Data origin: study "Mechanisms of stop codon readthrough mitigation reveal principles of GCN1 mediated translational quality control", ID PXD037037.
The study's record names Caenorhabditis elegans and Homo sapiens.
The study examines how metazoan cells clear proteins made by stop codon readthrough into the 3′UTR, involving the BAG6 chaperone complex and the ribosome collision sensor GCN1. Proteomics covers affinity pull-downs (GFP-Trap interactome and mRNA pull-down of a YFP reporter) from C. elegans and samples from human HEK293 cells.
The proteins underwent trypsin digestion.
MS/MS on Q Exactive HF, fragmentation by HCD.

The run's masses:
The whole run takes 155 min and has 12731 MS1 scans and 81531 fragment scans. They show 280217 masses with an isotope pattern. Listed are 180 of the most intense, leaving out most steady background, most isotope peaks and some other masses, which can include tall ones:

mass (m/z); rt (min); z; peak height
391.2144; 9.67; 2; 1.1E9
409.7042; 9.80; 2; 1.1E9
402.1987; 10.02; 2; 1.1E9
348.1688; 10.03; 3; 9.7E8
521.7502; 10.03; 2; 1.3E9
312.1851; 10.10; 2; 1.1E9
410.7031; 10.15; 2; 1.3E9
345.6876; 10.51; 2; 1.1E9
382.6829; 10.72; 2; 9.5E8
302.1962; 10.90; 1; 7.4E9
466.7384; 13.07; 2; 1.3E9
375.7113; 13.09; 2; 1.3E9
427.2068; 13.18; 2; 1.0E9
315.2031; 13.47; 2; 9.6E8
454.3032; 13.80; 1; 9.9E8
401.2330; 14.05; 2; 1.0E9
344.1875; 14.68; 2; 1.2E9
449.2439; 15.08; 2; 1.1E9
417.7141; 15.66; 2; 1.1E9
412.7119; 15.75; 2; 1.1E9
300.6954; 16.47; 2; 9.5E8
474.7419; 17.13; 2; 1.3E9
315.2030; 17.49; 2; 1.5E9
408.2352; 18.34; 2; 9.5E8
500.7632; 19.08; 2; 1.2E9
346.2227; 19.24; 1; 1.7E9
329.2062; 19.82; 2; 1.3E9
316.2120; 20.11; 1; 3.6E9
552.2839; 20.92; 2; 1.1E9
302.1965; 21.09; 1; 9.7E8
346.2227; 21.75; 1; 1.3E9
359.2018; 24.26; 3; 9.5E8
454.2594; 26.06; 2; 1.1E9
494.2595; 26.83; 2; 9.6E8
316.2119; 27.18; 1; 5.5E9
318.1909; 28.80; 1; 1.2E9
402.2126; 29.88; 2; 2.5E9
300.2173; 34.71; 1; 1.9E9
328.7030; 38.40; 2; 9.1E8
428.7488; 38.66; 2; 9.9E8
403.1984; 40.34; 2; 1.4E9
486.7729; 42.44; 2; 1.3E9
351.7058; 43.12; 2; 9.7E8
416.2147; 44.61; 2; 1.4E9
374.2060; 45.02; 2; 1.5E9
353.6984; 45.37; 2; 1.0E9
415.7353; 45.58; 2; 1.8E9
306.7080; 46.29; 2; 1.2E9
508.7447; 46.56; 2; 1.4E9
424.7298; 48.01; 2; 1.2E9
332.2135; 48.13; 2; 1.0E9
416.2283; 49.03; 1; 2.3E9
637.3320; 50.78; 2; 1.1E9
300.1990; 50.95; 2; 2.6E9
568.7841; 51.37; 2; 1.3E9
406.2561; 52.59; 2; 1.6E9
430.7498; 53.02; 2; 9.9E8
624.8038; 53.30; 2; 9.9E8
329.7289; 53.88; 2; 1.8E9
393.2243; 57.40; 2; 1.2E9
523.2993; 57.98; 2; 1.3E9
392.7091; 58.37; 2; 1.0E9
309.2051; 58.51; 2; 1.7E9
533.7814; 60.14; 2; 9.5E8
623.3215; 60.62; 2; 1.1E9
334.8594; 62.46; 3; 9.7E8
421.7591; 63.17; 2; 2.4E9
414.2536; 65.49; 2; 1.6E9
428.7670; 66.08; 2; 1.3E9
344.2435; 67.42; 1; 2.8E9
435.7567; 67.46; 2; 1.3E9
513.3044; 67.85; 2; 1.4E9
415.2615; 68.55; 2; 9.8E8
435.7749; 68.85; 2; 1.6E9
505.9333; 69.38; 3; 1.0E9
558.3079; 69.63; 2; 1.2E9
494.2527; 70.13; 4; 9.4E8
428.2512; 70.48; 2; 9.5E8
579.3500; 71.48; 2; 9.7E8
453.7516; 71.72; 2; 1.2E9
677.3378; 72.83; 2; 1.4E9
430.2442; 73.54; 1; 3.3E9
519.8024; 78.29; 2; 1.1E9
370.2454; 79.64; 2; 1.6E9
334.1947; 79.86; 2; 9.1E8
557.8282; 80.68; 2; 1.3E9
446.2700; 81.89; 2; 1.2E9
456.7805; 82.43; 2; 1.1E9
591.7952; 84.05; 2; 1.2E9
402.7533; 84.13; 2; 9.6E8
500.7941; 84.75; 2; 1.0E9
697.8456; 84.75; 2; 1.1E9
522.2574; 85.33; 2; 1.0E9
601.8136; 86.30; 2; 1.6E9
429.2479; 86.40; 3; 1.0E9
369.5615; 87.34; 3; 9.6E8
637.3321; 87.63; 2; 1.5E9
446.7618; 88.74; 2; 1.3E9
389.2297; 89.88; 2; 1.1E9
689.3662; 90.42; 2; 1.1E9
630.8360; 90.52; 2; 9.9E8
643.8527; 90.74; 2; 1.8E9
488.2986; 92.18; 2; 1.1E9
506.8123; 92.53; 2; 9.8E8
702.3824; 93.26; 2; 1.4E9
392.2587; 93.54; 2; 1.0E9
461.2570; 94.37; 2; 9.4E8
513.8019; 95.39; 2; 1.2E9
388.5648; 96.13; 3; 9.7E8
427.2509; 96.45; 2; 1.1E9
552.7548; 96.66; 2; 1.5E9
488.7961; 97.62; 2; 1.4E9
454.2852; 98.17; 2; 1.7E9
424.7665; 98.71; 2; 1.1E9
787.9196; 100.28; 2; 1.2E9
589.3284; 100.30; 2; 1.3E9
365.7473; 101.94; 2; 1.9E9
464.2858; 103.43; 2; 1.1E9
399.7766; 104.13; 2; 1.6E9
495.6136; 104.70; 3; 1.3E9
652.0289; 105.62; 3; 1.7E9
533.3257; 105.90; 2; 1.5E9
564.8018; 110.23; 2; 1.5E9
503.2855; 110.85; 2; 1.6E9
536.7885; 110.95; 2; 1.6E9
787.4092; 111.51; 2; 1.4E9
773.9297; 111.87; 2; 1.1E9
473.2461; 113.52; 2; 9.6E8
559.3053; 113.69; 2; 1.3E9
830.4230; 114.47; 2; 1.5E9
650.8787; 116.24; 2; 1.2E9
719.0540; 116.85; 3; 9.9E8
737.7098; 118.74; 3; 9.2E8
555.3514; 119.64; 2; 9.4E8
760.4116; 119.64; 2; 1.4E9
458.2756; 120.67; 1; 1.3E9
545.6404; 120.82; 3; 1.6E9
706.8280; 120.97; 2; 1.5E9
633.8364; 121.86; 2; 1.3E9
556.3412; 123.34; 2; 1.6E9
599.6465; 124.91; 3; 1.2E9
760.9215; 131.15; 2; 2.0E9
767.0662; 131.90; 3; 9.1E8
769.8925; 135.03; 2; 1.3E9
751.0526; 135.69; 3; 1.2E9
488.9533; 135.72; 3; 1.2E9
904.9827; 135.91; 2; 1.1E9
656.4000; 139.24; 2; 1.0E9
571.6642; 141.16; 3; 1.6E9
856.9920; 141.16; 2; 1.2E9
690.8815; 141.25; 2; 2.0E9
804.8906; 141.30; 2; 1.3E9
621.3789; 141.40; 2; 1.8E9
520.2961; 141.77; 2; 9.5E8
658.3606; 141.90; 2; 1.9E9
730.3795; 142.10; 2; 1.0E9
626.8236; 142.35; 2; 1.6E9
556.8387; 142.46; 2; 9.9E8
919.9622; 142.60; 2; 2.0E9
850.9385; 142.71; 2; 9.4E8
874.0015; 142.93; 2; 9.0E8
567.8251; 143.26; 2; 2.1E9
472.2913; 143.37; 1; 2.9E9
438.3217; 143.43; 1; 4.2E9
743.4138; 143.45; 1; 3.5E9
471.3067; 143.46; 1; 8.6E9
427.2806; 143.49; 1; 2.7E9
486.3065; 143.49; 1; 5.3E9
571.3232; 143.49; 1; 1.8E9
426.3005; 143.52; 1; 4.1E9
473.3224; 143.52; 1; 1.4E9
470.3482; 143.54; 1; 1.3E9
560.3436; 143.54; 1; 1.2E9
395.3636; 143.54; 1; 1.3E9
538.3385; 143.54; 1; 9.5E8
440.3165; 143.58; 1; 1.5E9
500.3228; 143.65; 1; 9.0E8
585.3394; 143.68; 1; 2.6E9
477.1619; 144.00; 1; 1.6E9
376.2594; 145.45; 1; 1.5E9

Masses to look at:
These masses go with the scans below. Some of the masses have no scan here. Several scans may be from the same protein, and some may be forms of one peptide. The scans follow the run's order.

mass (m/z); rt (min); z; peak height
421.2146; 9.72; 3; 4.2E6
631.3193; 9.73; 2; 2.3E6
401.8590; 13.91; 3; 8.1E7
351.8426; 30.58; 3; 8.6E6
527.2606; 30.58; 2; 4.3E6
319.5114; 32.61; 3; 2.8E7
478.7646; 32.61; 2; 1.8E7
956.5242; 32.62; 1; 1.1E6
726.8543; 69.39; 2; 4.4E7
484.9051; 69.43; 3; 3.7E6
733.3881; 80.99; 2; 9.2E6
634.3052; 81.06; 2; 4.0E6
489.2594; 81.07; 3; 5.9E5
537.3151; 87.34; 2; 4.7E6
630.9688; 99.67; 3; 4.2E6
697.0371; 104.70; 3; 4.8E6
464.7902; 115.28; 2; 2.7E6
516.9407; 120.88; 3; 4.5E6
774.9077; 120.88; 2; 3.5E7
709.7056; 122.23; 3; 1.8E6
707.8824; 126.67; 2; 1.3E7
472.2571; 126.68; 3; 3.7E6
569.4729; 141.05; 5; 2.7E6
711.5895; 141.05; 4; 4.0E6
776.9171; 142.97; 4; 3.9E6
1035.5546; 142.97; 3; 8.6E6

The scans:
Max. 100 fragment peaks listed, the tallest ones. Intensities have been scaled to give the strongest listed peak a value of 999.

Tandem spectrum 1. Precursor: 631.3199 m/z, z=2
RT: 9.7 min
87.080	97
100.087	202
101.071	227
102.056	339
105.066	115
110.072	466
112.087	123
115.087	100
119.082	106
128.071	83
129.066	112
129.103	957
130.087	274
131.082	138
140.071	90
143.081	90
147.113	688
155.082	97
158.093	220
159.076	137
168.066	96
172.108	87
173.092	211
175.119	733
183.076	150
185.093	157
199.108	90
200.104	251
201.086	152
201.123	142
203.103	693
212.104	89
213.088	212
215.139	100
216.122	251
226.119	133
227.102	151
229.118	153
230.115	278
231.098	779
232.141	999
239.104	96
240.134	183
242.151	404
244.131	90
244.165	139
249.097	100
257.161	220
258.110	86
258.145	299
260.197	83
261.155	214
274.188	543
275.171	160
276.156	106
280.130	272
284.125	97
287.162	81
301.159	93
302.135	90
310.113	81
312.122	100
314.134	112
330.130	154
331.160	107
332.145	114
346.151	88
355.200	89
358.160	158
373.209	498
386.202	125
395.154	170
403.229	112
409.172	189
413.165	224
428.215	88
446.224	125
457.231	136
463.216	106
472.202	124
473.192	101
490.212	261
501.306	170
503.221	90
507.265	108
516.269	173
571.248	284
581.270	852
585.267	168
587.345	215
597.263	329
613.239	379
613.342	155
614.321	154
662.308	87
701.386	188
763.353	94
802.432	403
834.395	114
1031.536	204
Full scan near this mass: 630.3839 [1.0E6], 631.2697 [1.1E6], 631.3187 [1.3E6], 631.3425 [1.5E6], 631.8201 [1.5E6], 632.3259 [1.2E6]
Candidates: {"TETQTAEKPEK": "firm"}
Peak labels: 147.113 y1 +K | 276.156 y2 +E | 373.209 y3 +P | 501.306 y4 +K | 701.386 y6 +AE | 802.432 y7 +T | 1031.536 y9 +TQ | 516.269 y9++ | 231.098 b2 +TE | 332.145 b3 +T | 129.103 y1-H2O | 130.087 y1-NH3 | 258.145 y2-H2O | 355.200 y3-H2O | 457.231 y8-NH3++ | 507.265 y9-H2O++ | 213.088 b2-H2O | 314.134 b3-H2O | 203.103 a2 | 284.125 internal TAE-H2O | 302.135 internal TAE | 331.160 internal TQT | 101.071 immonium Q | 102.056 immonium E

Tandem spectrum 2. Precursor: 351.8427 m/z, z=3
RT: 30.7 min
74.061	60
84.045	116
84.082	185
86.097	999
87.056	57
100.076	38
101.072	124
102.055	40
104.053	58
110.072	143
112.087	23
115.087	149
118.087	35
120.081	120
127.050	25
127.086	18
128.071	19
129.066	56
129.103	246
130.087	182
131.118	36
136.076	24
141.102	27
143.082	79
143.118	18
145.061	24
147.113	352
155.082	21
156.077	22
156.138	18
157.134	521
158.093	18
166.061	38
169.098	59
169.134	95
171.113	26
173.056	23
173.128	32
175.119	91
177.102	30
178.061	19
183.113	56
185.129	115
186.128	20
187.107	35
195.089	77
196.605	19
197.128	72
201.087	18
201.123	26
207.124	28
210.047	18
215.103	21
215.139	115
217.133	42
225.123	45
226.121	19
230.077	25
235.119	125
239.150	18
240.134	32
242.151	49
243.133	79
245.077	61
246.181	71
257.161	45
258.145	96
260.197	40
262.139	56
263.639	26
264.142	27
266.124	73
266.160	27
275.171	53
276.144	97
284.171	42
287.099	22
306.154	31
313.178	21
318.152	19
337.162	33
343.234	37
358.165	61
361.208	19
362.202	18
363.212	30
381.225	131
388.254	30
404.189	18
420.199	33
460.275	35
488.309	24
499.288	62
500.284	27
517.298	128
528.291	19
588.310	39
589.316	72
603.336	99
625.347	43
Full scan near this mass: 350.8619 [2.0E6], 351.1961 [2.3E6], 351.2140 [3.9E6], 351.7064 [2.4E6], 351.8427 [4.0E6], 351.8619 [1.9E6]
Candidates: {"AAGDNPFPHK": "firm"}
Peak labels: 147.113 y1 +K | 74.061 y1++ | 284.171 y2 +H | 381.225 y3 +P | 528.291 y4 +F | 625.347 y5 +P | 313.178 y5++ | 143.082 b2 +AA | 129.103 y1-H2O | 130.087 y1-NH3 | 266.160 y2-H2O | 363.212 y3-H2O | 115.087 a2 | 84.082 immonium K-NH3 | 87.056 immonium N | 110.072 immonium H | 120.081 immonium F

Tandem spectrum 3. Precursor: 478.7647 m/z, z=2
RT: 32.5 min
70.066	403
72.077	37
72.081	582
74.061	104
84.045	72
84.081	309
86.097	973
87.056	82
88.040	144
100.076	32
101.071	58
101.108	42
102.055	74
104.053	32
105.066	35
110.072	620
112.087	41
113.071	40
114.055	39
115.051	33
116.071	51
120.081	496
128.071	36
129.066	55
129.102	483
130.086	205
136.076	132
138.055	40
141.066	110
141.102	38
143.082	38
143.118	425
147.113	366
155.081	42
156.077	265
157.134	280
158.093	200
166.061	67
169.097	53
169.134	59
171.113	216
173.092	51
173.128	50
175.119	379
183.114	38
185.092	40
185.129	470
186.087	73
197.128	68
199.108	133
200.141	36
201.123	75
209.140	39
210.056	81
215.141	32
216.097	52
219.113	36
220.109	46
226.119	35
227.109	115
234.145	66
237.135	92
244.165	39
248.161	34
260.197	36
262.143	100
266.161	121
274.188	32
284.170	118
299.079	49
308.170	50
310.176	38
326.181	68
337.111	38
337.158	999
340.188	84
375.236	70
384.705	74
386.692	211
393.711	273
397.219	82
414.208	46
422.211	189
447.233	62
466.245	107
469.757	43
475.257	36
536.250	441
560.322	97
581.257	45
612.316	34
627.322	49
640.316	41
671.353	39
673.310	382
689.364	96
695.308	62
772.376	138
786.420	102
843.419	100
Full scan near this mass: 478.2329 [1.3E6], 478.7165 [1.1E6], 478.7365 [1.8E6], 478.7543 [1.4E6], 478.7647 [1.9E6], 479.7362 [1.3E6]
Candidates: {"VAPELYHK": "firm"}
Peak labels: 147.113 y1 +K | 284.170 y2 +H | 447.233 y3 +Y | 560.322 y4 +L | 689.364 y5 +E | 786.420 y6 +P | 393.711 y6++ | 171.113 b2 +VA | 129.102 y1-H2O | 130.086 y1-NH3 | 266.161 y2-H2O | 671.353 y5-H2O | 384.705 y6-H2O++ | 143.118 a2 | 469.757 parent-H2O++ | 340.188 internal PEL | 70.066 immonium P | 72.081 immonium V | 84.045 immonium E-H2O | 84.081 immonium K-NH3 | 86.097 immonium L/I | 101.108 immonium K | 102.055 immonium E | 110.072 immonium H | 136.076 immonium Y

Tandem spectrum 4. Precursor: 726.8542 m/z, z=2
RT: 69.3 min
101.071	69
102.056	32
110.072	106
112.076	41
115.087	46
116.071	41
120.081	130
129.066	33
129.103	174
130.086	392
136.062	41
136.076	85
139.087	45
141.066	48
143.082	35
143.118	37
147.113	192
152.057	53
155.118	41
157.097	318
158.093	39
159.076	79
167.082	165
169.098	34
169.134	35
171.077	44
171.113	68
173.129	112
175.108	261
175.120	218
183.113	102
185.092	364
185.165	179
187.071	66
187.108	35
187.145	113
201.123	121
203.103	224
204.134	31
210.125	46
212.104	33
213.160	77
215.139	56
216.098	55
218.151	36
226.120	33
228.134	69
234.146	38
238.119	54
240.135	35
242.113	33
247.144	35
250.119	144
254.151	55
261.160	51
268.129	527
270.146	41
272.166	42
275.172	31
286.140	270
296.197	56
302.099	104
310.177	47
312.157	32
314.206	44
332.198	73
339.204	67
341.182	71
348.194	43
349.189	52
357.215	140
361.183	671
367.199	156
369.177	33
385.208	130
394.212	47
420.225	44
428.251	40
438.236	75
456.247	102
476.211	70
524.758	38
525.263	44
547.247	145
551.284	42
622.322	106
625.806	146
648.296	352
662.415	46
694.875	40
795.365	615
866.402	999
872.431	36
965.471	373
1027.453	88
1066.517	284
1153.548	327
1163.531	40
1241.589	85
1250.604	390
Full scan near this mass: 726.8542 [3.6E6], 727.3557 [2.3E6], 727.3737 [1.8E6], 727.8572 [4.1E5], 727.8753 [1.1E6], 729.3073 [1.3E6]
Candidates: {"TTPSTVAFTADGER": "firm"}
Peak labels: 175.120 y1 +R | 361.183 y3 +GE | 476.211 y4 +D | 547.247 y5 +A | 648.296 y6 +T | 795.365 y7 +F | 866.402 y8 +A | 965.471 y9 +V | 1066.517 y10 +T | 1153.548 y11 +S | 1250.604 y12 +P | 625.806 y12++ | 203.103 b2 +TT | 158.093 y1-NH3 | 524.758 y10-H2O++ | 185.092 b2-H2O | 369.177 b4-H2O | 175.108 a2 | 143.118 internal VA-CO | 159.076 internal AD-CO | 171.113 internal VA | 173.129 internal TV-CO | 183.113 internal TV-H2O | 187.071 internal AD | 201.123 internal TV | 268.129 internal TPS-H2O | 286.140 internal TPS | 302.099 internal DGE | 385.208 internal PSTV | 456.247 internal PSTVA | 102.056 immonium E | 120.081 immonium F | 525.263 y10-H2O++ isotope

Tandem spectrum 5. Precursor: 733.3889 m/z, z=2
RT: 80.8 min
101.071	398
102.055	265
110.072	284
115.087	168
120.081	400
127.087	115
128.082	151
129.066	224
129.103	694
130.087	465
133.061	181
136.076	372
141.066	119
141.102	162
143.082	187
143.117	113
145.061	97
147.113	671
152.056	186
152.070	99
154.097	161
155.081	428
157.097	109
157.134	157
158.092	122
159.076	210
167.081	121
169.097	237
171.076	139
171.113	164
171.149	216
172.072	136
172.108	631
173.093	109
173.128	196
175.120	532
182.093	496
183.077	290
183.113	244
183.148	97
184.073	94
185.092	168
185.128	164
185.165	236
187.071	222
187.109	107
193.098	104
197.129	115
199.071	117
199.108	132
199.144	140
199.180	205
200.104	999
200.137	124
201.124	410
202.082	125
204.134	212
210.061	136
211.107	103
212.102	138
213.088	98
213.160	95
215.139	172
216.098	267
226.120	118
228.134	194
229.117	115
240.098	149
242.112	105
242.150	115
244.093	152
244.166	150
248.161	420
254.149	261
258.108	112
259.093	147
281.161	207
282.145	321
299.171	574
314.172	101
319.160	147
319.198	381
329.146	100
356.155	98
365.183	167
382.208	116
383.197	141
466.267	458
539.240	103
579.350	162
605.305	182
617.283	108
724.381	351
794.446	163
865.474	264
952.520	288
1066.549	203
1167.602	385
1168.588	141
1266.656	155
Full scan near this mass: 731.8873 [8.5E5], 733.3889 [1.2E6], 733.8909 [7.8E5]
Candidates: {"QAVTNSANTLFATK": "firm"}
Peak labels: 147.113 y1 +K | 248.161 y2 +T | 319.198 y3 +A | 466.267 y4 +F | 579.350 y5 +L | 794.446 y7 +NT | 865.474 y8 +A | 952.520 y9 +S | 1066.549 y10 +N | 1167.602 y11 +T | 200.104 b2 +QA | 299.171 b3 +V | 129.103 y1-H2O | 130.087 y1-NH3 | 182.093 b2-H2O | 183.077 b2-NH3 | 281.161 b3-H2O | 282.145 b3-NH3 | 382.208 b4-H2O | 383.197 b4-NH3 | 101.071 a1 | 172.108 a2 | 724.381 parent-H2O++ | 141.066 internal SA-H2O | 143.117 internal AV-CO | 155.081 internal AT-H2O | 159.076 internal SA | 171.113 internal AV | 173.093 internal AT | 173.128 internal VT-CO | 183.113 internal VT-H2O | 184.073 internal NS-H2O | 197.129 internal TL-H2O | 201.124 internal VT | 202.082 internal NS | 215.139 internal TL | 216.098 internal TN | 120.081 immonium F

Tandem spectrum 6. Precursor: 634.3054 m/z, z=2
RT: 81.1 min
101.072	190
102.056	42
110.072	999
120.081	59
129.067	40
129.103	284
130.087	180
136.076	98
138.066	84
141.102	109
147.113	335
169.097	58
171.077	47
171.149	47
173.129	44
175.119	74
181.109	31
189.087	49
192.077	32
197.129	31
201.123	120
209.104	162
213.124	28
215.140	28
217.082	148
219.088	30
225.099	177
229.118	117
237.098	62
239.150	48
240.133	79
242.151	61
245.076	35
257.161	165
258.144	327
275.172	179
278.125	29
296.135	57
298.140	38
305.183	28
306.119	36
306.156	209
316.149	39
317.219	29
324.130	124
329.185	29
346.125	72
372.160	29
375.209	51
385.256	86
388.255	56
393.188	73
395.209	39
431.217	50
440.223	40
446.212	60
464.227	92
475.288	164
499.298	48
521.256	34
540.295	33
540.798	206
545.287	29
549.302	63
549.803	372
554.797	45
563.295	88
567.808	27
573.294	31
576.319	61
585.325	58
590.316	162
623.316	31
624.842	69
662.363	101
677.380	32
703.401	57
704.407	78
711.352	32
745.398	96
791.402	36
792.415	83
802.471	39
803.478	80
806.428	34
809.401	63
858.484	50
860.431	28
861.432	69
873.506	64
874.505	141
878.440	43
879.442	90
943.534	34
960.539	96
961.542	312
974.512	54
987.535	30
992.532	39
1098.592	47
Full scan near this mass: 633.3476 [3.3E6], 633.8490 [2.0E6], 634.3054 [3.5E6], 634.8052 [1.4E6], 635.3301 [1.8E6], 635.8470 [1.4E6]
Candidates: {"TDELM[Oxidation]YNPIR": "good"}
Peak labels: 175.119 y1 +R | 385.256 y3 +PI | 499.298 y4 +N | 662.363 y5 +Y | 809.401 y6 +M[Oxidation] | 217.082 b2 +TD | 346.125 b3 +E | 745.398 y6-CH4SO | 858.484 y7-CH4SO | 189.087 a2 | 102.056 immonium E | 136.076 immonium Y

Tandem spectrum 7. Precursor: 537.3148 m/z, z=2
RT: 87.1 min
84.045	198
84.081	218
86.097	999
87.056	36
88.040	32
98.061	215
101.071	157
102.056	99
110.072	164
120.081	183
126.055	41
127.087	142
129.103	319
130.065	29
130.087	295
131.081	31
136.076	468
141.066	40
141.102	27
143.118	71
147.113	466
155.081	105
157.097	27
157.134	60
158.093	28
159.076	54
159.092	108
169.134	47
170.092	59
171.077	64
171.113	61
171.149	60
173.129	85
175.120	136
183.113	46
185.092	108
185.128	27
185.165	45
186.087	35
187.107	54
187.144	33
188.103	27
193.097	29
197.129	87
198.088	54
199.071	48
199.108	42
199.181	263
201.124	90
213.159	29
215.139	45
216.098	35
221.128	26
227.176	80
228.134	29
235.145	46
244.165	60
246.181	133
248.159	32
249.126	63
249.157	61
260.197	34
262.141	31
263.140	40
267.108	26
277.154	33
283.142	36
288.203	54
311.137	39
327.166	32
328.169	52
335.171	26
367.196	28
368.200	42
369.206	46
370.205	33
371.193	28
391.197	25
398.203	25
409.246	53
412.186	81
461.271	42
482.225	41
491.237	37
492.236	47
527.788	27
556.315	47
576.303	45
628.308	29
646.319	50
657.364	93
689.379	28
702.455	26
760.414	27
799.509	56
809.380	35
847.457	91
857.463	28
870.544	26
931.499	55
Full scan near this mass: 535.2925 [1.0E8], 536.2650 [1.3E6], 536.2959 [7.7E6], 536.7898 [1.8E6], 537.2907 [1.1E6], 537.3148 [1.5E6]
Candidates: {"LLSAIDSNLK": "firm"}
Peak labels: 147.113 y1 +K | 260.197 y2 +L | 461.271 y4 +SN | 576.303 y5 +D | 689.379 y6 +I | 760.414 y7 +A | 847.457 y8 +S | 227.176 b2 +LL | 129.103 y1-H2O | 130.087 y1-NH3 | 199.181 a2 | 84.081 immonium K-NH3 | 86.097 immonium L/I | 87.056 immonium N | 88.040 immonium D

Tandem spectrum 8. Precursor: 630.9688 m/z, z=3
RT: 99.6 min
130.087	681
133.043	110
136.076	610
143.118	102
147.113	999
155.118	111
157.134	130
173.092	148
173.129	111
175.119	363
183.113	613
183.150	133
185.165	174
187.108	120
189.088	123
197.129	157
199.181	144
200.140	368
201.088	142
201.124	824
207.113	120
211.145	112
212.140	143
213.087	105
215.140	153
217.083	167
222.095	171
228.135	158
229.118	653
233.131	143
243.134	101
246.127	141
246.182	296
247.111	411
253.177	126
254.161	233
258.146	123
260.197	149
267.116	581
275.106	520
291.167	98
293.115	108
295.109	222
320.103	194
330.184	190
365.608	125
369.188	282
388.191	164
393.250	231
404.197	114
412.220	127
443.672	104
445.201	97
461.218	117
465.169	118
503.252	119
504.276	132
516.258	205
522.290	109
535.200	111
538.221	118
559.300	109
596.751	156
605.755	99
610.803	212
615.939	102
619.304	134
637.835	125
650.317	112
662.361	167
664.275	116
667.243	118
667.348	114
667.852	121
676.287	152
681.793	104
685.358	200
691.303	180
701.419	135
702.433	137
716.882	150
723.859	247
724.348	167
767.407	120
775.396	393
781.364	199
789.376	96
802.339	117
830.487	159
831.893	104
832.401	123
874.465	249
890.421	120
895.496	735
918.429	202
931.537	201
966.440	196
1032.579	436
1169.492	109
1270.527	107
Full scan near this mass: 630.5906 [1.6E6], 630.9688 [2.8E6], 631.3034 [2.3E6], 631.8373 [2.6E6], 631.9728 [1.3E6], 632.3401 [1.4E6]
Candidates: {"LDTN[Deamidated]GDNQHPIYEFVK": "good"}
Peak labels: 147.113 y1 +K | 246.182 y2 +V | 393.250 y3 +F | 197.129 y3++ | 522.290 y4 +E | 685.358 y5 +Y | 895.496 y7 +PI | 637.835 y10++ +NQH | 723.859 y12++ +GD | 781.364 y13++ +N[Deamidated] | 831.893 y14++ +T | 229.118 b2 +LD | 130.087 y1-NH3 | 504.276 y4-H2O | 667.348 y5-H2O | 538.221 b10-H2O++ | 201.124 a2 | 503.252 internal PIYE | 650.317 internal PIYEF | 136.076 immonium Y | 832.401 y14++ isotope

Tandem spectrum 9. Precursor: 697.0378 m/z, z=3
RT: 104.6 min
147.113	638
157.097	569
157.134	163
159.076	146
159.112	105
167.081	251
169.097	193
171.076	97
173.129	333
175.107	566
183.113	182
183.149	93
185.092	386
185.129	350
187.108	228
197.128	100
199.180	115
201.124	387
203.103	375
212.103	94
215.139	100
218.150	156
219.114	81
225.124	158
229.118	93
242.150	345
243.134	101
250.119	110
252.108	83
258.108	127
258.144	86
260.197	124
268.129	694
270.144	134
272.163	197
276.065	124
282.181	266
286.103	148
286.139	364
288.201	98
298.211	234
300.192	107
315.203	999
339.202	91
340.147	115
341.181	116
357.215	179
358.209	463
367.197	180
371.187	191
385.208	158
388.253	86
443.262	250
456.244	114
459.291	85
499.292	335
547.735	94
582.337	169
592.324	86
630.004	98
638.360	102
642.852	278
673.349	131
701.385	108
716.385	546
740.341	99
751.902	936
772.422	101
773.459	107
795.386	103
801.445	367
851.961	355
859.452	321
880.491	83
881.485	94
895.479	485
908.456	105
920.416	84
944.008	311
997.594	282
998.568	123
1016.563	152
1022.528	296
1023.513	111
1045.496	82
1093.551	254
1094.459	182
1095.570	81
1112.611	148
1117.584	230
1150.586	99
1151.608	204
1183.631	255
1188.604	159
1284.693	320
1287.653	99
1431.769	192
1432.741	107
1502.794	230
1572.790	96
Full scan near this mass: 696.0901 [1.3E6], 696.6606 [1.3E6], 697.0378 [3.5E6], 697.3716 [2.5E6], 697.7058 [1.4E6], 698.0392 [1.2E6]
Compared with scan 4, this peptide measures about 636.40 Da heavier. Recurring here: that scan's b2. Moved by the same mass: scan 4's y3 to 997.594 (y10 here), y4 to 1112.611 (y11 here), y5 to 1183.631 (y12 here), y6 to 1284.693 (y13 here), y7 to 1431.769 (y14 here).
Candidates: {"TTPSTVAFTADGERLVGAPAK": "firm"}
Peak labels: 147.113 y1 +K | 218.150 y2 +A | 315.203 y3 +P | 443.262 y5 +GA | 997.594 y10 | 499.292 y10++ | 1112.611 y11 +D | 1183.631 y12 +A | 592.324 y12++ | 1284.693 y13 +T | 642.852 y13++ | 1431.769 y14 +F | 716.385 y14++ | 1502.794 y15 +A | 751.902 y15++ | 801.445 y16++ +V | 851.961 y17++ +T | 895.479 y18++ +S | 944.008 y19++ +P | 203.103 b2 +TT | 201.124 y2-NH3 | 1095.570 y11-NH3 | 185.092 b2-H2O | 175.107 a2 | 272.163 a3 | 157.097 internal VG | 169.097 internal AP | 219.114 internal AF | 268.129 internal TPS-H2O | 286.139 internal TPS | 385.208 internal PSTV | 456.244 internal PSTVA
Probably mixed in: VSIAYSVLSDPNK (2+, m/z 696.87): 187.108 b2 | 300.192 b3 | 358.209 y3 | 673.349 y6 | 772.422 y7 | 859.452 y8 | 1093.551 y10

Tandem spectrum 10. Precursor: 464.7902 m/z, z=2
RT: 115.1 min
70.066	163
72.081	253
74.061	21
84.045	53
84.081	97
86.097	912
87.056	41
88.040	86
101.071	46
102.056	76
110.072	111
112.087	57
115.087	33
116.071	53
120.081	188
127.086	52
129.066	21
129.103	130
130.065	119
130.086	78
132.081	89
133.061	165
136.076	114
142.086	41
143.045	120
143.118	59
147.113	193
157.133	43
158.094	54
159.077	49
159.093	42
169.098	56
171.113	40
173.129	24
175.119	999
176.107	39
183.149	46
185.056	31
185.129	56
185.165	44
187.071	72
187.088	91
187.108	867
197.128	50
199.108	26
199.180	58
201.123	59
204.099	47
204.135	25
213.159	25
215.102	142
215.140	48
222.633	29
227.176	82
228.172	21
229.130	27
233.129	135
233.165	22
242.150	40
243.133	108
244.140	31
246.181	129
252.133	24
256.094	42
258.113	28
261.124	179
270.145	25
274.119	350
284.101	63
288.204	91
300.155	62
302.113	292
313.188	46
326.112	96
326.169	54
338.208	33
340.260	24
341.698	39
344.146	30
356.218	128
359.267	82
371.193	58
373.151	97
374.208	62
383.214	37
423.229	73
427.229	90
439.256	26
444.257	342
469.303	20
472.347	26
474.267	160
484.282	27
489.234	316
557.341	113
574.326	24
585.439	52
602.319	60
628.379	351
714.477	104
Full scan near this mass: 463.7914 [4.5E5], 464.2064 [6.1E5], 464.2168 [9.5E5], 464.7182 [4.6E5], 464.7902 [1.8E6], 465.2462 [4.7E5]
Candidates: {"DVELIIVK": "firm"}
Peak labels: 147.113 y1 +K | 246.181 y2 +V | 359.267 y3 +I | 472.347 y4 +I | 585.439 y5 +L | 714.477 y6 +E | 215.102 b2 +DV | 344.146 b3 +E | 129.103 y1-H2O | 130.086 y1-NH3 | 228.172 y2-H2O | 88.040 a1 | 187.108 a2 | 338.208 internal ELI-H2O | 340.260 internal LII | 356.218 internal ELI | 469.303 internal ELII | 72.081 immonium V | 84.045 immonium E-H2O | 84.081 immonium K-NH3 | 86.097 immonium L/I | 102.056 immonium E

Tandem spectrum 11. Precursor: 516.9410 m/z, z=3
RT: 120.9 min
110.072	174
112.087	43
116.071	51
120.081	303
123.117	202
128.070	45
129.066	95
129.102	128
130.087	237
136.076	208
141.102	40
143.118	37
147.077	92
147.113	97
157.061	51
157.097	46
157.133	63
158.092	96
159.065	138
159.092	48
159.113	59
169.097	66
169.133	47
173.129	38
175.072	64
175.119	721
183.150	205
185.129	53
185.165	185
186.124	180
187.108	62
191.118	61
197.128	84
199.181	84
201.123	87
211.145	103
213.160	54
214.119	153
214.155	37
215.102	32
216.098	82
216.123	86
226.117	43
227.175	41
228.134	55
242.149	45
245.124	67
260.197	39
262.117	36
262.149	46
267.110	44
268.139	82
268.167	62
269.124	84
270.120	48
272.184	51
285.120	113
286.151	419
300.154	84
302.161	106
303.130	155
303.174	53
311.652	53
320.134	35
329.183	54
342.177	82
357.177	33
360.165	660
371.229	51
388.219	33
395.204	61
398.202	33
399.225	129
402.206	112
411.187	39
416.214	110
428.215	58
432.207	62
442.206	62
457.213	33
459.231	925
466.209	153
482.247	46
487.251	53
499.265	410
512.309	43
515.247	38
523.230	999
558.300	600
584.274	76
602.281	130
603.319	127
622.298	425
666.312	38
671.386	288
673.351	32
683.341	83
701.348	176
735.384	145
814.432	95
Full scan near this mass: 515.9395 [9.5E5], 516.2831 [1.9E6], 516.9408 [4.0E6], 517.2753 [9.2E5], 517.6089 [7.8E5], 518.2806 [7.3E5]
Candidates: {"SSQIADVLLVGGM[Oxidation]SR": "firm"}
Peak labels: 175.119 y1 +R | 262.149 y2 +S | 466.209 y4 +GM[Oxidation] | 523.230 y5 +G | 262.117 y5++ | 622.298 y6 +V | 311.652 y6++ | 735.384 y7 +L | 175.072 b2 +SS | 303.130 b3 +Q | 416.214 b4 +I | 487.251 b5 +A | 602.281 b6 +D | 701.348 b7 +V | 814.432 b8 +L | 158.092 y1-NH3 | 245.124 y2-NH3 | 459.231 y5-CH4SO | 671.386 y7-CH4SO | 558.300 y11-H2O++ | 157.061 b2-H2O | 285.120 b3-H2O | 398.202 b4-H2O | 584.274 b6-H2O | 683.341 b7-H2O | 147.077 a2 | 388.219 a4 | 673.351 a7 | 214.119 internal VGG | 300.154 internal IAD | 329.183 internal SQI | 399.225 internal IADV | 428.215 internal QIAD | 112.087 immonium R-NH3

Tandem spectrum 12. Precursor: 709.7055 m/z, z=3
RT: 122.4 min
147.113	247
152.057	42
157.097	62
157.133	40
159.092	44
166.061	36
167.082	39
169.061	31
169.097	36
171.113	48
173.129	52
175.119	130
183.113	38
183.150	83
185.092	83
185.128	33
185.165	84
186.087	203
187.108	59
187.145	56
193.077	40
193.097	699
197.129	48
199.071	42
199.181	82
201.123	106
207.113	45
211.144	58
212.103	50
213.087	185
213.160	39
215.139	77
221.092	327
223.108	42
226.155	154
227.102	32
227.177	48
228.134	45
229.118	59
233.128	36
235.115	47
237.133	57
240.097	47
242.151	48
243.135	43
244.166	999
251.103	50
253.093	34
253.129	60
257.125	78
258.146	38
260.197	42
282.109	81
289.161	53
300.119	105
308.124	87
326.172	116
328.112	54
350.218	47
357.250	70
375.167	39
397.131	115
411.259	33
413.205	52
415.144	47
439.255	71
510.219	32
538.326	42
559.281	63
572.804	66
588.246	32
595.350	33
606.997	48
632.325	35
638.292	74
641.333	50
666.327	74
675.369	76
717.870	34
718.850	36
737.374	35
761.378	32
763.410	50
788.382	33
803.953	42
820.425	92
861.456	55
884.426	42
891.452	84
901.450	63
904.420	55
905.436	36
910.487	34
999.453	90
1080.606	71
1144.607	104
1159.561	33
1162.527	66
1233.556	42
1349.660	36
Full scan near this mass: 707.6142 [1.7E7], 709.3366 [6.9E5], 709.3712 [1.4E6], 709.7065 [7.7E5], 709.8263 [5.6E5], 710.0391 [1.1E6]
Candidates: {"GYSPDLIVHPGM[Oxidation]TANSIIPK isolated at M+1": "tentative", "GYSPDLIVHP[Oxidation]GMTANSIIPK isolated at M+1": "speculative"}
Peak labels under the best match: 147.113 y1 +K | 244.166 y2 +P | 357.250 y3 +I | 1144.607 y11 | 572.804 y11++ | 641.333 y12++ +H | 803.953 y15++ +LIV | 606.997 y17+++ +PD | 221.092 b2 +GY | 308.124 b3 +S | 226.155 y2-H2O | 1080.606 y11-CH4SO | 632.325 y12-H2O++ | 193.097 a2 | 282.109 internal SPD-H2O | 300.119 internal SPD | 326.172 internal PDL | 350.218 internal IVH | 411.259 internal SIIP | 413.205 internal SPDL | 439.255 internal PDLI | 538.326 internal PDLIV | 588.246 internal PGM[Oxidation]TAN

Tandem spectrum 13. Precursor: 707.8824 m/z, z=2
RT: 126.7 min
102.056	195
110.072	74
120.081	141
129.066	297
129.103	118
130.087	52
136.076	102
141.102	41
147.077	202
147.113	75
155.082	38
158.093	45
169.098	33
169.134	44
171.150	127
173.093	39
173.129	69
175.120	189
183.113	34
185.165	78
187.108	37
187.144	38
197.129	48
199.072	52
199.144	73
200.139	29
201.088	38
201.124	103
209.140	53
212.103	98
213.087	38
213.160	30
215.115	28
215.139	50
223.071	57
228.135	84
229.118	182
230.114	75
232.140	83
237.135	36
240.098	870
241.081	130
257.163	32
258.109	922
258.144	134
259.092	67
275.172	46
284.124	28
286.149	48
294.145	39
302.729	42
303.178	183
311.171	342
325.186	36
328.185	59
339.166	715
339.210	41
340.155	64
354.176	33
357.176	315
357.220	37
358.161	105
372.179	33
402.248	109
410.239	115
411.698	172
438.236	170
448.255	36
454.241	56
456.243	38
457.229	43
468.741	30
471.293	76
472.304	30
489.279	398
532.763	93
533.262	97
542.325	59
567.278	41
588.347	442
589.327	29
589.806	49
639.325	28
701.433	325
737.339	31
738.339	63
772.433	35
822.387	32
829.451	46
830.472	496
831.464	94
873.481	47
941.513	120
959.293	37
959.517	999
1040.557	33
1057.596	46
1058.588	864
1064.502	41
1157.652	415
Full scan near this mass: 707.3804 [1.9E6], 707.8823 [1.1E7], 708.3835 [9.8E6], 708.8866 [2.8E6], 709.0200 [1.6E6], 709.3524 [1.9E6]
Candidates: {"EQVVEEIVSVAGR": "firm"}
Peak labels: 175.120 y1 +R | 232.140 y2 +G | 303.178 y3 +A | 402.248 y4 +V | 489.279 y5 +S | 588.347 y6 +V | 701.433 y7 +I | 830.472 y8 +E | 959.517 y9 +E | 1058.588 y10 +V | 1157.652 y11 +V | 258.109 b2 +EQ | 357.176 b3 +V | 456.243 b4 +V | 158.093 y1-NH3 | 215.115 y2-NH3 | 286.149 y3-NH3 | 941.513 y9-H2O | 240.098 b2-H2O | 241.081 b2-NH3 | 339.166 b3-H2O | 340.155 b3-NH3 | 438.236 b4-H2O | 567.278 b5-H2O | 102.056 a1 | 230.114 a2 | 129.066 internal AG | 169.098 internal VS-H2O | 171.150 internal VV-CO | 185.165 internal IV-CO | 187.108 internal VS | 199.144 internal VV | 200.139 internal QV-CO | 201.124 internal VE-CO | 213.160 internal IV | 228.135 internal QV | 229.118 internal VE | 258.144 internal SVA | 259.092 internal EE | 328.185 internal VVE | 358.161 internal VEE | 372.179 internal EEI | 457.229 internal VVEE

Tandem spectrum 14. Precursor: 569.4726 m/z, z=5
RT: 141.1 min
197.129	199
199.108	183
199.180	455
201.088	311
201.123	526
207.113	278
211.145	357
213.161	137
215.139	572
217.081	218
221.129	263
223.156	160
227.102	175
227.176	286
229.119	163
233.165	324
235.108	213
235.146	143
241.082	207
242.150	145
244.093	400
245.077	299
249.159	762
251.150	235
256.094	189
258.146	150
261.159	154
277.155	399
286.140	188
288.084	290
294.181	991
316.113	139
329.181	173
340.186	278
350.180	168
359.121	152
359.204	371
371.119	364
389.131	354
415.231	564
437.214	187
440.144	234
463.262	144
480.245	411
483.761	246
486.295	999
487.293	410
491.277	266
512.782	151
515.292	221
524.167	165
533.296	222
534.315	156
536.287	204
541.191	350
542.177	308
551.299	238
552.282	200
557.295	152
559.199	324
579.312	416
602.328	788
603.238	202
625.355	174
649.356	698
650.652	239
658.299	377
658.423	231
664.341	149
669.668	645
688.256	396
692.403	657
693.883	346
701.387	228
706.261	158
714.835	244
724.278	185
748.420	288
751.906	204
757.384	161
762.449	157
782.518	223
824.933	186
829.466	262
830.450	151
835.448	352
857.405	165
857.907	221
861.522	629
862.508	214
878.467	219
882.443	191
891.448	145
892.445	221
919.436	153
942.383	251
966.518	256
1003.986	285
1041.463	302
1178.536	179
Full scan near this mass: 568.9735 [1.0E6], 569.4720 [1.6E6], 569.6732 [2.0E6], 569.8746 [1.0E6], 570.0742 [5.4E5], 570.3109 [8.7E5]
Candidates: {"STN[Deamidated]GDTFLGGEDFDHALVHHLVGEFK": "good"}
Peak labels: 294.181 y2 +FK | 480.245 y4 +GE | 579.312 y5 +V | 692.403 y6 +L | 829.466 y7 +H | 415.231 y7++ | 277.155 y7+++ | 966.518 y8 +H | 483.761 y8++ | 533.296 y9++ +V | 625.355 y11++ +AL | 693.883 y12++ +H | 824.933 y14++ +FD | 882.443 y15++ +D | 650.652 y17+++ +GE | 1003.986 y18++ +G | 669.668 y18+++ | 919.436 y25+++ | 724.278 b7 | 559.199 b6-H2O | 706.261 b7-H2O | 244.093 internal GGE | 286.140 internal VGE | 288.084 internal N[Deamidated]GD | 359.121 internal GGED | 389.131 internal TN[Deamidated]GD | 437.214 internal DHAL

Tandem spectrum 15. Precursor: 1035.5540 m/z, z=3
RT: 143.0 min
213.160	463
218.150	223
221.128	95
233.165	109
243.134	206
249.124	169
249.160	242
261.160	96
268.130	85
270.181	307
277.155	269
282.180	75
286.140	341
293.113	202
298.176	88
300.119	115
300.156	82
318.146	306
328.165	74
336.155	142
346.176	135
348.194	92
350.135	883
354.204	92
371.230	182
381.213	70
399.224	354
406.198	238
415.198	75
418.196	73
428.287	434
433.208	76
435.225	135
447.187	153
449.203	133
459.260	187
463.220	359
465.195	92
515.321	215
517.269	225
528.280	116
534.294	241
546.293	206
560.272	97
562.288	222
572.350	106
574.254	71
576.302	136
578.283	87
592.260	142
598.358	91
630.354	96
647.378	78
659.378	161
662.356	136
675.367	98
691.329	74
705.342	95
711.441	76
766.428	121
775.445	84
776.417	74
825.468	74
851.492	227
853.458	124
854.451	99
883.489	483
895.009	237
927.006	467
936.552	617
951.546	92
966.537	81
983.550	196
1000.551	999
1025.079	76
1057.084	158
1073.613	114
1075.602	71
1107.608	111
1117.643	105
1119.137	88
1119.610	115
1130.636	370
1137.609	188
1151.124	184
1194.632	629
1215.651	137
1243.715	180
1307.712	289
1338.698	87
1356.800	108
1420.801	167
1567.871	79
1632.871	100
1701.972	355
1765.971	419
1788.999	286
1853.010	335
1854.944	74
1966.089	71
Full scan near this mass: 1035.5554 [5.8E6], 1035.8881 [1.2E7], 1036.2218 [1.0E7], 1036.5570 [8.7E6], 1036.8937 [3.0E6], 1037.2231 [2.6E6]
Candidates: {"LVGEYLESTFISPTFLIGHPQIM[Oxidation]SPLAK": "firm"}
Peak labels: 218.150 y2 +AK | 428.287 y4 +PL | 515.321 y5 +S | 662.356 y6 +M[Oxidation] | 775.445 y7 +I | 1000.551 y9 +PQ | 1137.609 y10 +H | 1194.632 y11 +G | 1307.712 y12 +I | 1420.801 y13 +L | 1567.871 y14 +F | 1765.971 y16 +PT | 883.489 y16++ | 1853.010 y17 +S | 927.006 y17++ | 1966.089 y18 +I | 983.550 y18++ | 1057.084 y19++ +F | 1107.608 y20++ +T | 1151.124 y21++ +S | 1215.651 y22++ +E | 213.160 b2 +LV | 270.181 b3 +G | 399.224 b4 +E | 562.288 b5 +Y | 675.367 b6 +L | 249.160 y5-H2O++ | 598.358 y6-CH4SO | 711.441 y7-CH4SO | 936.552 y9-CH4SO | 1073.613 y10-CH4SO | 1119.610 y10-H2O | 1130.636 y11-CH4SO | 1243.715 y12-CH4SO | 1356.800 y13-CH4SO | 1701.972 y16-CH4SO | 851.492 y16-CH4SO++ | 1788.999 y17-CH4SO | 895.009 y17-CH4SO++ | 951.546 y18-CH4SO++ | 1025.079 y19-CH4SO++ | 1075.602 y20-CH4SO++ | 381.213 b4-H2O | 371.230 a4 | 534.294 a5 | 647.378 a6 | 221.128 internal TF-CO | 233.165 internal FI-CO | 243.134 internal LE | 249.124 internal TF | 261.160 internal FI | 268.130 internal VGE-H2O | 277.155 internal YL | 282.180 internal PLA | 286.140 internal VGE | 293.113 internal EY | 298.176 internal ISP | 318.146 internal STF-H2O | 328.165 internal PTF-H2O | 336.155 internal STF | 346.176 internal PTF | 348.194 internal FIS | 350.135 internal GEY | 406.198 internal EYL | 433.208 internal SPTF | 449.203 internal VGEY | 459.260 internal PTFL | 463.220 internal GEYL

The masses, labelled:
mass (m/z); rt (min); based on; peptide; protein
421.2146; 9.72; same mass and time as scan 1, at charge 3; TETQTAEKPEK; ddx-52
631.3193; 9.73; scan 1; TETQTAEKPEK; ddx-52
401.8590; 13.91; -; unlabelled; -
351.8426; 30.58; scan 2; AAGDNPFPHK; kars-1
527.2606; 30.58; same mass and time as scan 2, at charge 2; AAGDNPFPHK; kars-1
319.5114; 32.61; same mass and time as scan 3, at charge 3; VAPELYHK; kars-1
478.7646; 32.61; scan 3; VAPELYHK; kars-1
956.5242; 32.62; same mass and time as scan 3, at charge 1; VAPELYHK; kars-1
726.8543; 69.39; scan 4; TTPSTVAFTADGER; hsp-6
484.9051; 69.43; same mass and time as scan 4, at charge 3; TTPSTVAFTADGER; hsp-6
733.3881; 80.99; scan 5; QAVTNSANTLFATK; hsp-6
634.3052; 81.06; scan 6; TDELM[Oxidation]YNPIR; gpx-5
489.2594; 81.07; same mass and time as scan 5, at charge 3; QAVTNSANTLFATK; hsp-6
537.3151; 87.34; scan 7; LLSAIDSNLK; ddx-52
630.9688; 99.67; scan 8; LDTN[Deamidated]GDNQHPIYEFVK; gpx-5
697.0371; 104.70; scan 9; TTPSTVAFTADGERLVGAPAK; hsp-6
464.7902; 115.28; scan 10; DVELIIVK; pgap-1
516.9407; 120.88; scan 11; SSQIADVLLVGGM[Oxidation]SR; hsp-6
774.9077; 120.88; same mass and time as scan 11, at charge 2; SSQIADVLLVGGM[Oxidation]SR; hsp-6
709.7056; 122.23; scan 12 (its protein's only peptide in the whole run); GYSPDLIVHPGM[Oxidation]TANSIIPK isolated at M+1 (site uncertain); R107.2 (rests on one peptide)
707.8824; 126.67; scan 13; EQVVEEIVSVAGR; kars-1
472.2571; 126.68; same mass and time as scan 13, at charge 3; EQVVEEIVSVAGR; kars-1
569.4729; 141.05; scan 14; STN[Deamidated]GDTFLGGEDFDHALVHHLVGEFK; hsp-6
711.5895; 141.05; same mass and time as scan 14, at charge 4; STN[Deamidated]GDTFLGGEDFDHALVHHLVGEFK; hsp-6
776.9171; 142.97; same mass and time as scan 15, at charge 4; LVGEYLESTFISPTFLIGHPQIM[Oxidation]SPLAK; kars-1
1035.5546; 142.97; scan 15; LVGEYLESTFISPTFLIGHPQIM[Oxidation]SPLAK; kars-1

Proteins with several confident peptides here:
- Scans 1 and 7: 2 peptides of Probable ATP-dependent RNA helicase DDX52 (ddx-52, Q21736). These scans cover residues 392-401 and 556-566 of its 581 residues.
- Scans 2, 3, 13 and 15: 4 peptides of Lysine--tRNA ligase (kars-1, Q22099). These scans cover residues 69-78, 98-110, 277-284 and 427-454 of its 572 residues.
- Scans 4, 5, 9, 11 and 14: 5 peptides of Heat shock protein hsp-6 (hsp-6, P11141). These scans cover residues 64-84, 86-99, 245-270 and 356-370 of its 657 residues.
- Scans 6 and 8: 2 peptides of Glutathione peroxidase (gpx-5, Q93204). These scans cover residues 139-154 and 167-176 of its 223 residues.